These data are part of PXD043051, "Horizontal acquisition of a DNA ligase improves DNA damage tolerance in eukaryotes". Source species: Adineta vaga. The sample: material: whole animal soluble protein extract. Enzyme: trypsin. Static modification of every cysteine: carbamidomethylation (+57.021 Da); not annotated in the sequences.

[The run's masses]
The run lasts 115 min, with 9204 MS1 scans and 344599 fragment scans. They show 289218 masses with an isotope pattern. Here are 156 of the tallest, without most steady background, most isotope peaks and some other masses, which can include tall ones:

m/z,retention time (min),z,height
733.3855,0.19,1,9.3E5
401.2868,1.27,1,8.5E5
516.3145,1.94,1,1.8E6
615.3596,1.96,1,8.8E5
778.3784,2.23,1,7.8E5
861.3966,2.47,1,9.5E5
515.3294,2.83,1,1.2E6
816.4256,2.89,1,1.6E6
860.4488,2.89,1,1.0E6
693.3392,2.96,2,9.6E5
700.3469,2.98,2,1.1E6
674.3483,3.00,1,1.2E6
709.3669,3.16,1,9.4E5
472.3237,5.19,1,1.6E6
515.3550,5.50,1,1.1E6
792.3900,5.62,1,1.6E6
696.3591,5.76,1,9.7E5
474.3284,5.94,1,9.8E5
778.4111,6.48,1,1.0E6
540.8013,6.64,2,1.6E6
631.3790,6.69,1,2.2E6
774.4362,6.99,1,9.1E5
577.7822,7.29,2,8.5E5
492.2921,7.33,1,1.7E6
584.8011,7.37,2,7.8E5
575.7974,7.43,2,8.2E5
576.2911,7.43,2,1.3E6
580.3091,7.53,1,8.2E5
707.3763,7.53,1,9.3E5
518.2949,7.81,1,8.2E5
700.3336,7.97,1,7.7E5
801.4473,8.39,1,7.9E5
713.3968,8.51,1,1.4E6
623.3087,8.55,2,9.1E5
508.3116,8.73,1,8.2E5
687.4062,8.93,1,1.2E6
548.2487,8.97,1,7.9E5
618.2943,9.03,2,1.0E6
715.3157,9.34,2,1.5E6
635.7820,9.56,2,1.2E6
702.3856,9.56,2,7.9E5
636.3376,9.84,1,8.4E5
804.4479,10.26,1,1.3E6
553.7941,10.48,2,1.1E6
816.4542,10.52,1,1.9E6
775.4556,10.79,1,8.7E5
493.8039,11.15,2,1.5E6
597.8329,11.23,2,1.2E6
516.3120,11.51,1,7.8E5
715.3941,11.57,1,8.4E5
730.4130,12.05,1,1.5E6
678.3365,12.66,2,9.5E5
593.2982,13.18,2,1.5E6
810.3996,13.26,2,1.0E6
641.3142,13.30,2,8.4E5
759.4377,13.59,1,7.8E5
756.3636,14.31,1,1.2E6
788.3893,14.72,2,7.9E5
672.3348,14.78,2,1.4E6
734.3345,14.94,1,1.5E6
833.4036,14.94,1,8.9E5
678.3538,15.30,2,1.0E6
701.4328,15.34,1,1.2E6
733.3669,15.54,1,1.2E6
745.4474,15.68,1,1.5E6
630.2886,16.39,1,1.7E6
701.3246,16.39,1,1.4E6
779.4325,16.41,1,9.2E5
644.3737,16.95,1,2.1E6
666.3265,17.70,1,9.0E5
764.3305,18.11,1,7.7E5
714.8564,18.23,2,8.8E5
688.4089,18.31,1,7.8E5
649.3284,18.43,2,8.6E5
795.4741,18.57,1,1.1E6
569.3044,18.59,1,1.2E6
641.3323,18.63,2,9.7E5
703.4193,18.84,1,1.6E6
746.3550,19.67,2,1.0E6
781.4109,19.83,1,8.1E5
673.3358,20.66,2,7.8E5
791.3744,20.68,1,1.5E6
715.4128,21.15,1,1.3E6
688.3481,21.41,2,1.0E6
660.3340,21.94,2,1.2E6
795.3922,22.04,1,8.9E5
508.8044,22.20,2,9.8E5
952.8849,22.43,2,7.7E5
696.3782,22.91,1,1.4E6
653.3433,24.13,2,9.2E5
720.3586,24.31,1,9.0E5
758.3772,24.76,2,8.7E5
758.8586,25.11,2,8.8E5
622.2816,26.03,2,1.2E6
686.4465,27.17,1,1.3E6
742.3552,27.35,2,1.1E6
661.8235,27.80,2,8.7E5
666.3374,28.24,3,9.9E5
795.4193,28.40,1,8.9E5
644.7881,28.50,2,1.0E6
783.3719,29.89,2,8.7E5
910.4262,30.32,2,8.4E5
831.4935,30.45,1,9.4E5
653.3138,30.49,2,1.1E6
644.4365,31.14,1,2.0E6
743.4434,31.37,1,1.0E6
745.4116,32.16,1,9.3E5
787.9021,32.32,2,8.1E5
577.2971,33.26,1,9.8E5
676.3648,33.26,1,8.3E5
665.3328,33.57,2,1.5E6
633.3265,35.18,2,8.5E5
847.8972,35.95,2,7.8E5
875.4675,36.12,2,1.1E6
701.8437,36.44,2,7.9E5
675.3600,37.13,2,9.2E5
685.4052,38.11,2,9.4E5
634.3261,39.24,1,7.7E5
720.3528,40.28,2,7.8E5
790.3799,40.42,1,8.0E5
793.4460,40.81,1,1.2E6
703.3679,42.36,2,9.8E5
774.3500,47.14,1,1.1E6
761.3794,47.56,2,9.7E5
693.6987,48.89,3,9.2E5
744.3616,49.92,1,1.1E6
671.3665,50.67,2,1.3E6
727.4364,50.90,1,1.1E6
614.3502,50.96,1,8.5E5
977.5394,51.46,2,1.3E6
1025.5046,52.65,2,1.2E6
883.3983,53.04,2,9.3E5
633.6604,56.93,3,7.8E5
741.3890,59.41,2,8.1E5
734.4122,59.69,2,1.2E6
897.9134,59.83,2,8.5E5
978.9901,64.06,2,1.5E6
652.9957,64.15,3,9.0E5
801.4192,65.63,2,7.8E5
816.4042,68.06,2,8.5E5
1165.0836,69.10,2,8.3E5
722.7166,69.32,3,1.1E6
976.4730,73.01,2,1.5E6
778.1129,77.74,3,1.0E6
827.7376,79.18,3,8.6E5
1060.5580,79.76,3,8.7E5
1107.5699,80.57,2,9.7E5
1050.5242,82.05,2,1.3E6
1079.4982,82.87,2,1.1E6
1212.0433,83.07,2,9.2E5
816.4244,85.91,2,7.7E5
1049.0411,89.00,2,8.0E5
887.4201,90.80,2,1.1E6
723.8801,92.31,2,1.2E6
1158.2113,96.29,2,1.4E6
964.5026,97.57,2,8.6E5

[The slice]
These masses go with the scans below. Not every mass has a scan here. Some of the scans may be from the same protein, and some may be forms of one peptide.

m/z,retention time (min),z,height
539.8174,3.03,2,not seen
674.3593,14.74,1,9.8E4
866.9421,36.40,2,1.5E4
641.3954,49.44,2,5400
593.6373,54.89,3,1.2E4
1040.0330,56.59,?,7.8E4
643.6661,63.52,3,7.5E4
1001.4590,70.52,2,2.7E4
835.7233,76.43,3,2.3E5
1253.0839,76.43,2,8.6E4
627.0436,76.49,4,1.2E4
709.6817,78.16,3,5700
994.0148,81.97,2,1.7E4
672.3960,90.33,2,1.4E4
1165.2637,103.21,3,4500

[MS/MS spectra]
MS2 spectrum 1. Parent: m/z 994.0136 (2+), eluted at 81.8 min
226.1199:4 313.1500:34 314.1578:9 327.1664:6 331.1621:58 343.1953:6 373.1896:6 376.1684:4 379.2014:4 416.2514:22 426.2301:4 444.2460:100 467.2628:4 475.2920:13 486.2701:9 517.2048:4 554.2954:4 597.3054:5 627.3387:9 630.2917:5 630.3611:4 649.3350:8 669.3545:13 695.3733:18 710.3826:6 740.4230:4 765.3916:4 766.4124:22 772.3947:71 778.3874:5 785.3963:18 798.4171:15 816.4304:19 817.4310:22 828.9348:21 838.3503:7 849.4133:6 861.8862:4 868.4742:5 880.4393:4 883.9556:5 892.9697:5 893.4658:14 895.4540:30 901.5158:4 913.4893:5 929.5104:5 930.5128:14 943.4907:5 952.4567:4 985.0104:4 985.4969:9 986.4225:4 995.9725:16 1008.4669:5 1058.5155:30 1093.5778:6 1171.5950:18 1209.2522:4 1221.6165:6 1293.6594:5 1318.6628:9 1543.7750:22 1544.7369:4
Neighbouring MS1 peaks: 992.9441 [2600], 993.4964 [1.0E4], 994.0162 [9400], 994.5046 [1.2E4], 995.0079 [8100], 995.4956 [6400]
Proposed peptide: TTQLPQFLYEAGYTLGGK
Conf.: 99%
Source protein: Phosphatidate phosphatase (XAT740_LOCUS3206, A0A813TAS2, Adineta ricciae)
Peak labels:
- 475.2920: y5
- 695.3733: y7
- 766.4124: y8
- 895.4540: y9
- 1058.5155: y10
- 1171.5950: y11
- 1318.6628: y12
- 1543.7750: y14
- 772.3947: y14^2
- 828.9348: y15^2
- 892.9697: y16^2
- 943.4907: y17^2
- 331.1621: b3
- 444.2460: b4
- 669.3545: b6
- 816.4304: b7
- 929.5104: b8
- 1221.6165: b10
- 883.9556: y16-18^2
- 313.1500: b3-18
- 426.2301: b4-18
- 798.4171: b7-18
- 416.2514: a4
- 901.5158: a8
- 985.0104: parent-18^2
- 985.4969: parent-17^2
- 226.1199: internal-PQ
- 343.1953: internal-TQL
- 373.1896: internal-PQF
- 467.2628: internal-QLPQ
- 486.2701: internal-LPQF
- 649.3350: internal-PQFLY

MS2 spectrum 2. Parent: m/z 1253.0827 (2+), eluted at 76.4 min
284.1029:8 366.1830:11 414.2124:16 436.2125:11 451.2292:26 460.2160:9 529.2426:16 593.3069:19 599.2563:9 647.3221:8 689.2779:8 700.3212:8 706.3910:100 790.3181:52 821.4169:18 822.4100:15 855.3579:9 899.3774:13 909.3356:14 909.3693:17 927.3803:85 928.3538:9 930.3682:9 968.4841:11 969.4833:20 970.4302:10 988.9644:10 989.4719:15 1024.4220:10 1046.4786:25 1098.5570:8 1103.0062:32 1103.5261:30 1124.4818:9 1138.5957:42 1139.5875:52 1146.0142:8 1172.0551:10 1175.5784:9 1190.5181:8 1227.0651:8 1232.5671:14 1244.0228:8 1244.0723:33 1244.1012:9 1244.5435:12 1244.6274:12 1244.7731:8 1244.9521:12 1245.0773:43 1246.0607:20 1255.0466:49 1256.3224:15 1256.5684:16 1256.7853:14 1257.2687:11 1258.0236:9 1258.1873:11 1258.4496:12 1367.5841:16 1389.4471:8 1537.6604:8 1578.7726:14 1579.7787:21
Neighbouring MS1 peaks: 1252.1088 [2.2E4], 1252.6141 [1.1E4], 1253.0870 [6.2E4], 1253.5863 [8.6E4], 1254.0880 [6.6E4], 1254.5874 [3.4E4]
Proposed peptide: YHIDCTHPVEDGIFDLAAFER
Conf.: 99%
Source protein: Large ribosomal subunit protein eL22 (XAT740_LOCUS39844, A0A815TR77, Adineta ricciae)
Peak labels:
- 451.2292: y3
- 593.3069: y5
- 706.3910: y6
- 821.4169: y7
- 968.4841: y8
- 1138.5957: y10
- 1578.7726: y14
- 988.9644: y17^2
- 1046.4786: y18^2
- 1103.0062: y19^2
- 414.2124: b3
- 529.2426: b4
- 689.2779: b5
- 790.3181: b6
- 927.3803: b7
- 1024.4220: b8
- 1367.5841: b11
- 1537.6604: b13
- 909.3693: b7-18
- 1244.0723: parent-18^2
- 1244.5435: parent-17^2
- 989.4719: y17^2 13C
- 1579.7787: y14 13C

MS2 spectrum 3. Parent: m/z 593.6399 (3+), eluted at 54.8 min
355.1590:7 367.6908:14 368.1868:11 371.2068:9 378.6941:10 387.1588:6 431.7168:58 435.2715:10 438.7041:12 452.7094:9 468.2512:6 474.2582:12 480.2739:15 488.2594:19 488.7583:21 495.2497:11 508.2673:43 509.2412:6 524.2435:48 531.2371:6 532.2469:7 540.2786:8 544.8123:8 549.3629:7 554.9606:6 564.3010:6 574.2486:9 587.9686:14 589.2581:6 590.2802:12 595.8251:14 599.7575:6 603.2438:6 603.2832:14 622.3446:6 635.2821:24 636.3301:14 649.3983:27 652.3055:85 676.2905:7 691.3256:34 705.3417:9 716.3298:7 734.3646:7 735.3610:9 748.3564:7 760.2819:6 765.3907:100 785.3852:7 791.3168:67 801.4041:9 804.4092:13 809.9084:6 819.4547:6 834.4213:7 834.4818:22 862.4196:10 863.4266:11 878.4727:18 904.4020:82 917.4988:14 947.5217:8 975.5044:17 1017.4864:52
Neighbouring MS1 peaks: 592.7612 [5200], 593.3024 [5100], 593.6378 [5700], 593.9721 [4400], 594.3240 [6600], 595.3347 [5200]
Proposed peptide: LYPTQMQIITGANGSGK
Conf.: 90%
Source protein: Rad50/SbcC-type AAA domain-containing protein (IZO911_LOCUS22375, A0A814N9P1, Adineta steineri)
Peak labels:
- 590.2802: y7
- 691.3256: y8
- 804.4092: y9
- 917.4988: y10
- 734.3646: b6
- 862.4196: b7
- 975.5044: b8
- 716.3298: b6-18
- 587.9686: parent-17^3

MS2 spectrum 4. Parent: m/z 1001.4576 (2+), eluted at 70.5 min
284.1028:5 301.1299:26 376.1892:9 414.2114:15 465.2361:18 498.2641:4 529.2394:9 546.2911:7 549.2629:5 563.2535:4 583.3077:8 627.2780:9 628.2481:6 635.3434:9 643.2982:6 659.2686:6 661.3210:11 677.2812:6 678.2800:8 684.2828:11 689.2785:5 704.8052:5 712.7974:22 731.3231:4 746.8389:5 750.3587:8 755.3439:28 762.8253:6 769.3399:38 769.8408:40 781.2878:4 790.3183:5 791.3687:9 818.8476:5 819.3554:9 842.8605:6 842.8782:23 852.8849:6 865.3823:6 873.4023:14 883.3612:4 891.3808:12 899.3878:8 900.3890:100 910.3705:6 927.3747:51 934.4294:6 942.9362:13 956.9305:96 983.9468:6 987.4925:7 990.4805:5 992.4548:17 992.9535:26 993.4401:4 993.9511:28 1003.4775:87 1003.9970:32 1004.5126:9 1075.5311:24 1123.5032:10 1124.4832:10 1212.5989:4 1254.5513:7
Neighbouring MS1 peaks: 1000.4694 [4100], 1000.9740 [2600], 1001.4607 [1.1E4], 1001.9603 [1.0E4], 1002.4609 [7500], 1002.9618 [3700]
Relative to scan 2, the neutral mass is about 503.25 Da lighter. Shared peaks include scan 2's b3, b4, b5, b6 and b7. Shifted by that mass: that scan's y8 to 465.2361 (y4 here), y10 to 635.3434 (y6 here), y14 to 1075.5311 (y10 here).
Proposed peptide: YHIDCTHPVEDGIFDLA
Conf.: 99%
Source protein: Large ribosomal subunit protein eL22 (XAT740_LOCUS39844, A0A815TR77, Adineta ricciae)
Peak labels:
- 465.2361: y4
- 635.3434: y6
- 750.3587: y7
- 1075.5311: y10
- 1212.5989: y11
- 301.1299: b2
- 414.2114: b3
- 529.2394: b4
- 689.2785: b5
- 790.3183: b6
- 927.3747: b7
- 1123.5032: b9
- 684.2828: b11^2
- 712.7974: b12^2
- 769.3399: b13^2
- 842.8782: b14^2
- 900.3890: b15^2
- 956.9305: b16^2
- 891.3808: b15-18^2
- 899.3878: a7
- 992.4548: parent-18^2
- 992.9535: parent-17^2
- 376.1892: internal-IFD
- 769.8408: b13^2 13C

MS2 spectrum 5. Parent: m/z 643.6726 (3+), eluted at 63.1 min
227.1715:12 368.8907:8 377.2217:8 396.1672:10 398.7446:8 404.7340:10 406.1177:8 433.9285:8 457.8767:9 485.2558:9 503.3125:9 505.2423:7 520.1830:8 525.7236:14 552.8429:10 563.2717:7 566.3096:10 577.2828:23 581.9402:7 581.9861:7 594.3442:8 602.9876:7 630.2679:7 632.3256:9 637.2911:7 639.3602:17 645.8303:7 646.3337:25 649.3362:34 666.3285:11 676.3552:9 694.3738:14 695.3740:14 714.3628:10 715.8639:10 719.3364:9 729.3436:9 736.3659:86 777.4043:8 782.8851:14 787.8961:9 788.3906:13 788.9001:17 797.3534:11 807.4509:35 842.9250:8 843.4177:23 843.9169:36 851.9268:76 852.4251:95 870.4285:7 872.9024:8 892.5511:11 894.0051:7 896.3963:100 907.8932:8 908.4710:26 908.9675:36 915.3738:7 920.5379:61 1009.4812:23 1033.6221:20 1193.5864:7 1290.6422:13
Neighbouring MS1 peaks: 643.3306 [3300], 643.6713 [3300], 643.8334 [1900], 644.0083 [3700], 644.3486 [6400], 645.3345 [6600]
Proposed peptide: LLQFHPALLCSSNAMVK
Conf.: 99%
Source protein: Phosphatidate phosphatase (XAT740_LOCUS3206, A0A813TAS2, Adineta ricciae)
Peak labels:
- 377.2217: y3
- 649.3362: y6
- 736.3659: y7
- 896.3963: y8
- 1009.4812: y9
- 505.2423: y9^2
- 1193.5864: y11
- 1290.6422: y12
- 645.8303: y12^2
- 714.3628: y13^2
- 787.8961: y14^2
- 851.9268: y15^2
- 908.4710: y16^2
- 227.1715: b2
- 639.3602: b5
- 807.4509: b7
- 920.5379: b8
- 1033.6221: b9
- 719.3364: y7-17
- 842.9250: y15-18^2
- 843.4177: y15-17^2
- 632.3256: b11-17^2
- 788.3906: y14^2 13C
- 843.9169: y15-17^2 13C
- 852.4251: y15^2 13C
- 908.9675: y16^2 13C

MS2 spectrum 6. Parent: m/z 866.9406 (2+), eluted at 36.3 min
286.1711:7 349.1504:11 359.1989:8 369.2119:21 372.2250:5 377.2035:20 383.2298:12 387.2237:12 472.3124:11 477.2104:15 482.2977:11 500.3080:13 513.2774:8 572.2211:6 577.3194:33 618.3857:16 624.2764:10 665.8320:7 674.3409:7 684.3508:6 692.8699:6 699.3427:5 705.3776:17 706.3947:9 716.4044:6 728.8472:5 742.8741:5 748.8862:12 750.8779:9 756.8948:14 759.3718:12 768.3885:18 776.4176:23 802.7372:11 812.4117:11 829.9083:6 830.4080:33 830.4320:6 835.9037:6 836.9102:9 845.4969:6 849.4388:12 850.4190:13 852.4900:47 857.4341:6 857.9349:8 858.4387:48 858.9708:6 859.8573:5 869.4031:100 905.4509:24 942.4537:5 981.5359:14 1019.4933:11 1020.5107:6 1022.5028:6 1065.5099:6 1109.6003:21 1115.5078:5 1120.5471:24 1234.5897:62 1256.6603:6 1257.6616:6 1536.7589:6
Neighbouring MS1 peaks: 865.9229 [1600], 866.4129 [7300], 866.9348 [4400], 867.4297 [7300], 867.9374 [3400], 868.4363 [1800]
Proposed peptide: GYQQFQEPHGTSIIK
Conf.: 99%
Source protein: G-protein coupled receptors family 1 profile domain-containing protein (JYZ213_LOCUS44589, A0A815UKZ6, Adineta steineri)
Peak labels:
- 618.3857: y6
- 852.4900: y8
- 981.5359: y9
- 1109.6003: y10
- 1256.6603: y11
- 692.8699: y12^2
- 756.8948: y13^2
- 349.1504: b3
- 477.2104: b4
- 624.2764: b5
- 1115.5078: b9
- 369.2119: y7-18^2
- 684.3508: y12-17^2
- 829.9083: y14-17^2
- 857.9349: parent-18^2
- 858.4387: parent-17^2
- 1257.6616: y11 13C

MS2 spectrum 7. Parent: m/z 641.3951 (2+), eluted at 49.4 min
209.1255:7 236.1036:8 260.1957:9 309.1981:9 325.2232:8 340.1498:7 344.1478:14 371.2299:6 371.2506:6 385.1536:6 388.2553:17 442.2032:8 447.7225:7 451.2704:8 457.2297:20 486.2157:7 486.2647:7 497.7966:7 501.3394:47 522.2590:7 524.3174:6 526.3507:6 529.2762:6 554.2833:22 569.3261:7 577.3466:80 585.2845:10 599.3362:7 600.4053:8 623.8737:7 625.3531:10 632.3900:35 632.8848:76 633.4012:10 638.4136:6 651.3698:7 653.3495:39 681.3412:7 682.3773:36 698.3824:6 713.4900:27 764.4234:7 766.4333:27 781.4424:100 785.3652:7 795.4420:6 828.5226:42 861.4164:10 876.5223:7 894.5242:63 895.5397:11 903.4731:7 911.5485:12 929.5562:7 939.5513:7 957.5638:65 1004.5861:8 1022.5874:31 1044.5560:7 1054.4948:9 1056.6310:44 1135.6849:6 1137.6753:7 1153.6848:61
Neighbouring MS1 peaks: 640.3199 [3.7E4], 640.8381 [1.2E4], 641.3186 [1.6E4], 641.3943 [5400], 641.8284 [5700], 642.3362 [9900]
Proposed peptide: KPVEDLVLQLK
Conf.: 99%
Source protein: Phosphatidate phosphatase (XAT740_LOCUS3206, A0A813TAS2, Adineta ricciae)
Peak labels:
- 260.1957: y2
- 388.2553: y3
- 501.3394: y4
- 600.4053: y5
- 713.4900: y6
- 828.5226: y7
- 957.5638: y8
- 1056.6310: y9
- 1153.6848: y10
- 577.3466: y10^2
- 325.2232: b3
- 682.3773: b6
- 781.4424: b7
- 894.5242: b8
- 1022.5874: b9
- 1135.6849: b10
- 371.2299: y3-17
- 939.5513: y8-18
- 209.1255: b2-17
- 764.4234: b7-17
- 876.5223: b8-18
- 1004.5861: b9-18
- 632.3900: parent-18^2
- 632.8848: parent-17^2
- 344.1478: internal-VED
- 457.2297: internal-VEDL
- 554.2833: internal-PVEDL
- 653.3495: internal-PVEDLV

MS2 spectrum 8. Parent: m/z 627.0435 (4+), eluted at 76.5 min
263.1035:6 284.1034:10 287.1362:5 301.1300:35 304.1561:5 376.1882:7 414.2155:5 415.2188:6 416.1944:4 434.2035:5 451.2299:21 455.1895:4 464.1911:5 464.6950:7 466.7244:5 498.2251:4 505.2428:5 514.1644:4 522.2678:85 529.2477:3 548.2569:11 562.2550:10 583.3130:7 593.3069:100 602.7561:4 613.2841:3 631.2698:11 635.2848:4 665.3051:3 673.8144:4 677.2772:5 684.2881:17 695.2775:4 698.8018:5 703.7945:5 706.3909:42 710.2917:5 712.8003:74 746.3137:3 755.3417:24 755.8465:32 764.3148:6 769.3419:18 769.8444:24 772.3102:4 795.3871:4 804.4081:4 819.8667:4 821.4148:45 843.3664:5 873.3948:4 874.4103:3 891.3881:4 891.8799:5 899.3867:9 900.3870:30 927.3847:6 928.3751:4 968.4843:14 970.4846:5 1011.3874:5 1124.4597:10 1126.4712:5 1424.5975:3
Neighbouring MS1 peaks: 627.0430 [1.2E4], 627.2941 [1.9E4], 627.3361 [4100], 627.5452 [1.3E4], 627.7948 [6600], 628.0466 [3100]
The same neutral mass as scan 2, at another charge and at about the same time. Shared peaks include scan 2's b3, b4, b7, y3, y5, y6, y7 and y8.
Proposed peptide: YHIDCTHPVEDGIFDLAAFER
Conf.: 99%
Source protein: Large ribosomal subunit protein eL22 (XAT740_LOCUS39844, A0A815TR77, Adineta ricciae)
Peak labels:
- 451.2299: y3
- 522.2678: y4
- 593.3069: y5
- 706.3909: y6
- 821.4148: y7
- 968.4843: y8
- 301.1300: b2
- 414.2155: b3
- 529.2477: b4
- 927.3847: b7
- 464.1911: b7^2
- 562.2550: b9^2
- 684.2881: b11^2
- 1424.5975: b12
- 712.8003: b12^2
- 769.3419: b13^2
- 900.3870: b15^2
- 287.1362: y2-17
- 434.2035: y3-17
- 505.2428: y4-17
- 772.3102: b6-18
- 455.1895: b7-18^2
- 703.7945: b12-18^2
- 891.3881: b15-18^2
- 899.3867: a7
- 263.1035: internal-FD
- 376.1882: internal-IFD
- 769.8444: b13^2 13C

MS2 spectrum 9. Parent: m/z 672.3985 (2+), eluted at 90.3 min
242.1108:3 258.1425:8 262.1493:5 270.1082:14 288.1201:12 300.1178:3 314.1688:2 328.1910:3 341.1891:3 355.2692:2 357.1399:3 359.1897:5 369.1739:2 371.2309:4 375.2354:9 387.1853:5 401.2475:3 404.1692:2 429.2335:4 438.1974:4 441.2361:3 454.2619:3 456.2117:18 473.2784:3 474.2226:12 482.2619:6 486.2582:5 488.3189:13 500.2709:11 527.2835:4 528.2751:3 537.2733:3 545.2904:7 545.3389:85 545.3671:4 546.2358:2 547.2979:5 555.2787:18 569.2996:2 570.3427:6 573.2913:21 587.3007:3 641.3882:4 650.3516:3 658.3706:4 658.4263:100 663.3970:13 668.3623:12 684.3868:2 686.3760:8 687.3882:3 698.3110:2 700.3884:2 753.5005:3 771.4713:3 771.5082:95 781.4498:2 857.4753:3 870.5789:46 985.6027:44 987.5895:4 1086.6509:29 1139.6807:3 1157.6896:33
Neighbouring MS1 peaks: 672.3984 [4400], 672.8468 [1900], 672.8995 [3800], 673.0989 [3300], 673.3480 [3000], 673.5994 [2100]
Proposed peptide: SVATDVLIGLLSR
Conf.: 99%
Source protein: Phosphatidate phosphatase (XAT740_LOCUS3206, A0A813TAS2, Adineta ricciae)
Peak labels:
- 262.1493: y2
- 375.2354: y3
- 488.3189: y4
- 545.3389: y5
- 658.4263: y6
- 771.5082: y7
- 870.5789: y8
- 985.6027: y9
- 1086.6509: y10
- 1157.6896: y11
- 258.1425: b3
- 359.1897: b4
- 474.2226: b5
- 573.2913: b6
- 686.3760: b7
- 641.3882: y6-17
- 753.5005: y7-18
- 1139.6807: y11-18
- 570.3427: y11-18^2
- 456.2117: b5-18
- 555.2787: b6-18
- 668.3623: b7-18
- 781.4498: b8-18
- 545.2904: a6
- 663.3970: parent-18^2
- 270.1082: internal-ATD-18
- 288.1201: internal-ATD
- 371.2309: internal-GLLS
- 387.1853: internal-VATD
- 429.2335: internal-TDVL

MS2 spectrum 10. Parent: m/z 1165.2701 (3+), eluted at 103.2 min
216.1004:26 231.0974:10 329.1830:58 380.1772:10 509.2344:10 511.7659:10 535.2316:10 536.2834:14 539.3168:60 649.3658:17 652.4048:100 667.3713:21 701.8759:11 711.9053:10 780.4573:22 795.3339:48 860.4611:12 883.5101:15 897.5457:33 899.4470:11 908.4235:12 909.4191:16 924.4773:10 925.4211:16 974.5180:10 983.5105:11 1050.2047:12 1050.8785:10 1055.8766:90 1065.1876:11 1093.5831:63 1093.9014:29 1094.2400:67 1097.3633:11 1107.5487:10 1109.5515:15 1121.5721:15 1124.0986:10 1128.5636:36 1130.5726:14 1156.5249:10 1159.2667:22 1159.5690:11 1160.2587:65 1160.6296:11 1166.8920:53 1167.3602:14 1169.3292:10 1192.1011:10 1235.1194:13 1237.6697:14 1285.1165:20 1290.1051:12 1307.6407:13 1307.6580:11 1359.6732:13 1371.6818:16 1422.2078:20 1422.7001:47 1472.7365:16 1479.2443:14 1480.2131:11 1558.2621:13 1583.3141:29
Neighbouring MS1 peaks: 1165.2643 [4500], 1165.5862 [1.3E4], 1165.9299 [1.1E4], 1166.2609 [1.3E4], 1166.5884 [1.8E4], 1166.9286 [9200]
Proposed peptide: SQLPIITEEQVIMEAIHDNLVVLICGETGSGK
Conf.: 60%
Source protein: a variant or close relative of Phosphatidate phosphatase (XAT740_LOCUS3206, A0A813TAS2, Adineta ricciae), if the peptide is right
Peak labels:
- 795.3339: y8
- 908.4235: y9
- 1128.5636: y21^2
- 1583.3141: y29^2
- 1055.8766: y29^3
- 216.1004: b2
- 329.1830: b3
- 539.3168: b5
- 652.4048: b6
- 1121.5721: b10-18
- 1159.2667: parent-18^3

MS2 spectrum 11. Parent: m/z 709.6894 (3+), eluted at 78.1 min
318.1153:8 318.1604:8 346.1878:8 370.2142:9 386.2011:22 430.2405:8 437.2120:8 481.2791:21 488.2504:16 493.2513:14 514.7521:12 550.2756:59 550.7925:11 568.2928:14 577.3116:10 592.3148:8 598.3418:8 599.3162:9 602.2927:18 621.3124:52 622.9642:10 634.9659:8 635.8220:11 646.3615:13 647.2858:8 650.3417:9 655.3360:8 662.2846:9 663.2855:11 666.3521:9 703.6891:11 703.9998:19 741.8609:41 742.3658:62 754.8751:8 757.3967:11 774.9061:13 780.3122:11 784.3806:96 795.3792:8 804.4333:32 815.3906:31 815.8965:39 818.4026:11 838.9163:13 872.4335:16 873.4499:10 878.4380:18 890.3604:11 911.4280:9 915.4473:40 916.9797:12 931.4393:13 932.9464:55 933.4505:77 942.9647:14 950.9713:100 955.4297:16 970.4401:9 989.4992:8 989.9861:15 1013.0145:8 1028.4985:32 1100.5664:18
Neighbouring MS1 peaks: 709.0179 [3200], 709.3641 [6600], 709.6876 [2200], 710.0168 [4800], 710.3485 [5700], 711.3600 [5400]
Proposed peptide: NIASLFPNKNPFYAGFGNR
Conf.: 90%
Source protein: Phosphatidate phosphatase (XAT740_LOCUS3206, A0A813TAS2, Adineta ricciae)
Peak labels:
- 346.1878: y3
- 493.2513: y4
- 550.2756: y5
- 621.3124: y6
- 784.3806: y7
- 931.4393: y8
- 1028.4985: y9
- 514.7521: y9^2
- 635.8220: y11^2
- 386.2011: b4
- 646.3615: b6
- 481.2791: b5-18
- 703.6891: parent-18^3

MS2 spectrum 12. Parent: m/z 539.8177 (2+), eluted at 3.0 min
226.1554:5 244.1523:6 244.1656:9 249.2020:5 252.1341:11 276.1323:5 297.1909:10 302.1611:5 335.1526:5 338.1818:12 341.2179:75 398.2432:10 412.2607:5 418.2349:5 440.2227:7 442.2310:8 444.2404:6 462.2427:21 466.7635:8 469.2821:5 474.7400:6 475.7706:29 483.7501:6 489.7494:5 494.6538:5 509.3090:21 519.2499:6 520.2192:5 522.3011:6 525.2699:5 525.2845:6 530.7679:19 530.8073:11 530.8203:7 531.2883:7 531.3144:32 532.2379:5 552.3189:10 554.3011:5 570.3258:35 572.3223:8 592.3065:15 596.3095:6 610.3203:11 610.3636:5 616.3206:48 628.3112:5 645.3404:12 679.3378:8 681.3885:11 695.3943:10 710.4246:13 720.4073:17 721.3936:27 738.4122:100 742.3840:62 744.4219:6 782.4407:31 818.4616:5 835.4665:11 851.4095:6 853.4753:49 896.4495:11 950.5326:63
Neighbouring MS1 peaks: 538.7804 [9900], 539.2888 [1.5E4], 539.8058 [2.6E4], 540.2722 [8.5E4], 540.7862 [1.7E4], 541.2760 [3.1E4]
Proposed peptide: KPATATPAPPK
Conf.: 99%
Source protein: Large ribosomal subunit protein eL22 (XAT740_LOCUS39844, A0A815TR77, Adineta ricciae)
Peak labels:
- 244.1656: y2
- 341.2179: y3
- 412.2607: y4
- 509.3090: y5
- 610.3636: y6
- 681.3885: y7
- 782.4407: y8
- 853.4753: y9
- 950.5326: y10
- 475.7706: y10^2
- 226.1554: b2
- 297.1909: b3
- 398.2432: b4
- 469.2821: b5
- 570.3258: b6
- 738.4122: b8
- 835.4665: b9
- 418.2349: b9^2
- 466.7635: b10^2
- 552.3189: b6-18
- 720.4073: b8-18
- 721.3936: b8-17
- 710.4246: a8
- 530.8073: parent-18^2
- 442.2310: internal-PATAT

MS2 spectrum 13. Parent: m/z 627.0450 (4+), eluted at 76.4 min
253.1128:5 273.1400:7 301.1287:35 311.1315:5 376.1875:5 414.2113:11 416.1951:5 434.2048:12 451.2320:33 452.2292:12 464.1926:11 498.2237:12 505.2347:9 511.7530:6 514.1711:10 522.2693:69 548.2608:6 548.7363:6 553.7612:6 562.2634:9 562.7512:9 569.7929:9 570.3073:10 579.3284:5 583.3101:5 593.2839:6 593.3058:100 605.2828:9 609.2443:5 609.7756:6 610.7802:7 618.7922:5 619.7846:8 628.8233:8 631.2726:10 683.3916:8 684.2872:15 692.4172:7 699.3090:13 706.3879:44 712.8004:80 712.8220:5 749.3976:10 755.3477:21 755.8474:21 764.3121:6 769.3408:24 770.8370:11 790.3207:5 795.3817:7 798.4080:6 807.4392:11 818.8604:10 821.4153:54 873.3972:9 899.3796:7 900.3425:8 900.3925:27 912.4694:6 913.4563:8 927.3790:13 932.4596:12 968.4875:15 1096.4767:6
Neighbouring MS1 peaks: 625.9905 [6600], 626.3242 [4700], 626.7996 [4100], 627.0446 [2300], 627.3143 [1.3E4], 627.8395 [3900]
The same neutral mass as scan 2, in a different charge state and at about the same time. The peaks in common include scan 2's b3, b6, b7, y3, y5, y6, y7 and y8.
Proposed peptide: YHIDCTHPVEDGIFDLAAFER
Conf.: 99%
Source protein: Large ribosomal subunit protein eL22 (XAT740_LOCUS39844, A0A815TR77, Adineta ricciae)
Peak labels:
- 451.2320: y3
- 522.2693: y4
- 593.3058: y5
- 706.3879: y6
- 821.4153: y7
- 968.4875: y8
- 569.7929: y10^2
- 301.1287: b2
- 414.2113: b3
- 790.3207: b6
- 927.3790: b7
- 464.1926: b7^2
- 684.2872: b11^2
- 712.8004: b12^2
- 769.3408: b13^2
- 900.3925: b15^2
- 434.2048: y3-17
- 505.2347: y4-17
- 618.7922: y11-17^2
- 273.1400: a2
- 899.3796: a7
- 376.1875: internal-IFD
- 498.2237: internal-PVEDG
- 514.1711: internal-DCTH

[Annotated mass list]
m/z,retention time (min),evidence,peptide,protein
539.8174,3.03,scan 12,KPATATPAPPK,Large ribosomal subunit protein eL22 (A0A815TR77)
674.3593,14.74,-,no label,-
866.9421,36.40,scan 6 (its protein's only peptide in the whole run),GYQQFQEPHGTSIIK,G-protein coupled receptors family 1 profile domain-containing protein (A0A815UKZ6) (rests on one peptide)
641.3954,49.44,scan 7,KPVEDLVLQLK,Phosphatidate phosphatase (A0A813TAS2)
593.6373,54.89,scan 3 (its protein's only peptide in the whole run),LYPTQMQIITGANGSGK,Rad50/SbcC-type AAA domain-containing protein (A0A814N9P1) (rests on one peptide)
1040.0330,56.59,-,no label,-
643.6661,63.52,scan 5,LLQFHPALLCSSNAMVK,Phosphatidate phosphatase (A0A813TAS2)
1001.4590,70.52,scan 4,YHIDCTHPVEDGIFDLA,Large ribosomal subunit protein eL22 (A0A815TR77)
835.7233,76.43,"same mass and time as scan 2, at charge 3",YHIDCTHPVEDGIFDLAAFER,Large ribosomal subunit protein eL22 (A0A815TR77)
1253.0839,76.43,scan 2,YHIDCTHPVEDGIFDLAAFER,Large ribosomal subunit protein eL22 (A0A815TR77)
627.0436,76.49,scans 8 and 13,YHIDCTHPVEDGIFDLAAFER,Large ribosomal subunit protein eL22 (A0A815TR77)
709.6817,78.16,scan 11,NIASLFPNKNPFYAGFGNR,Phosphatidate phosphatase (A0A813TAS2)
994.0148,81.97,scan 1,TTQLPQFLYEAGYTLGGK,Phosphatidate phosphatase (A0A813TAS2)
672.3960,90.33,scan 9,SVATDVLIGLLSR,Phosphatidate phosphatase (A0A813TAS2)
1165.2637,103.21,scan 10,SQLPIITEEQVIMEAIHDNLVVLICGETGSGK (uncertain),"a variant or close relative of Phosphatidate phosphatase (A0A813TAS2), if the peptide is right"

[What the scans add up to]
- Scans 1, 5, 7, 9 and 11: 5 peptides of Phosphatidate phosphatase (XAT740_LOCUS3206, A0A813TAS2, Adineta ricciae). These scans cover residues 869-887, 1289-1306, 1386-1398, 1699-1709 and 2063-2079 of its 2142 residues. Scan 10 may belong here too.
- Scans 2, 4, 8, 12 and 13: 3 peptides of Large ribosomal subunit protein eL22 (XAT740_LOCUS39844, A0A815TR77, Adineta ricciae). These scans cover residues 23-33 and 109-129 of its 174 residues.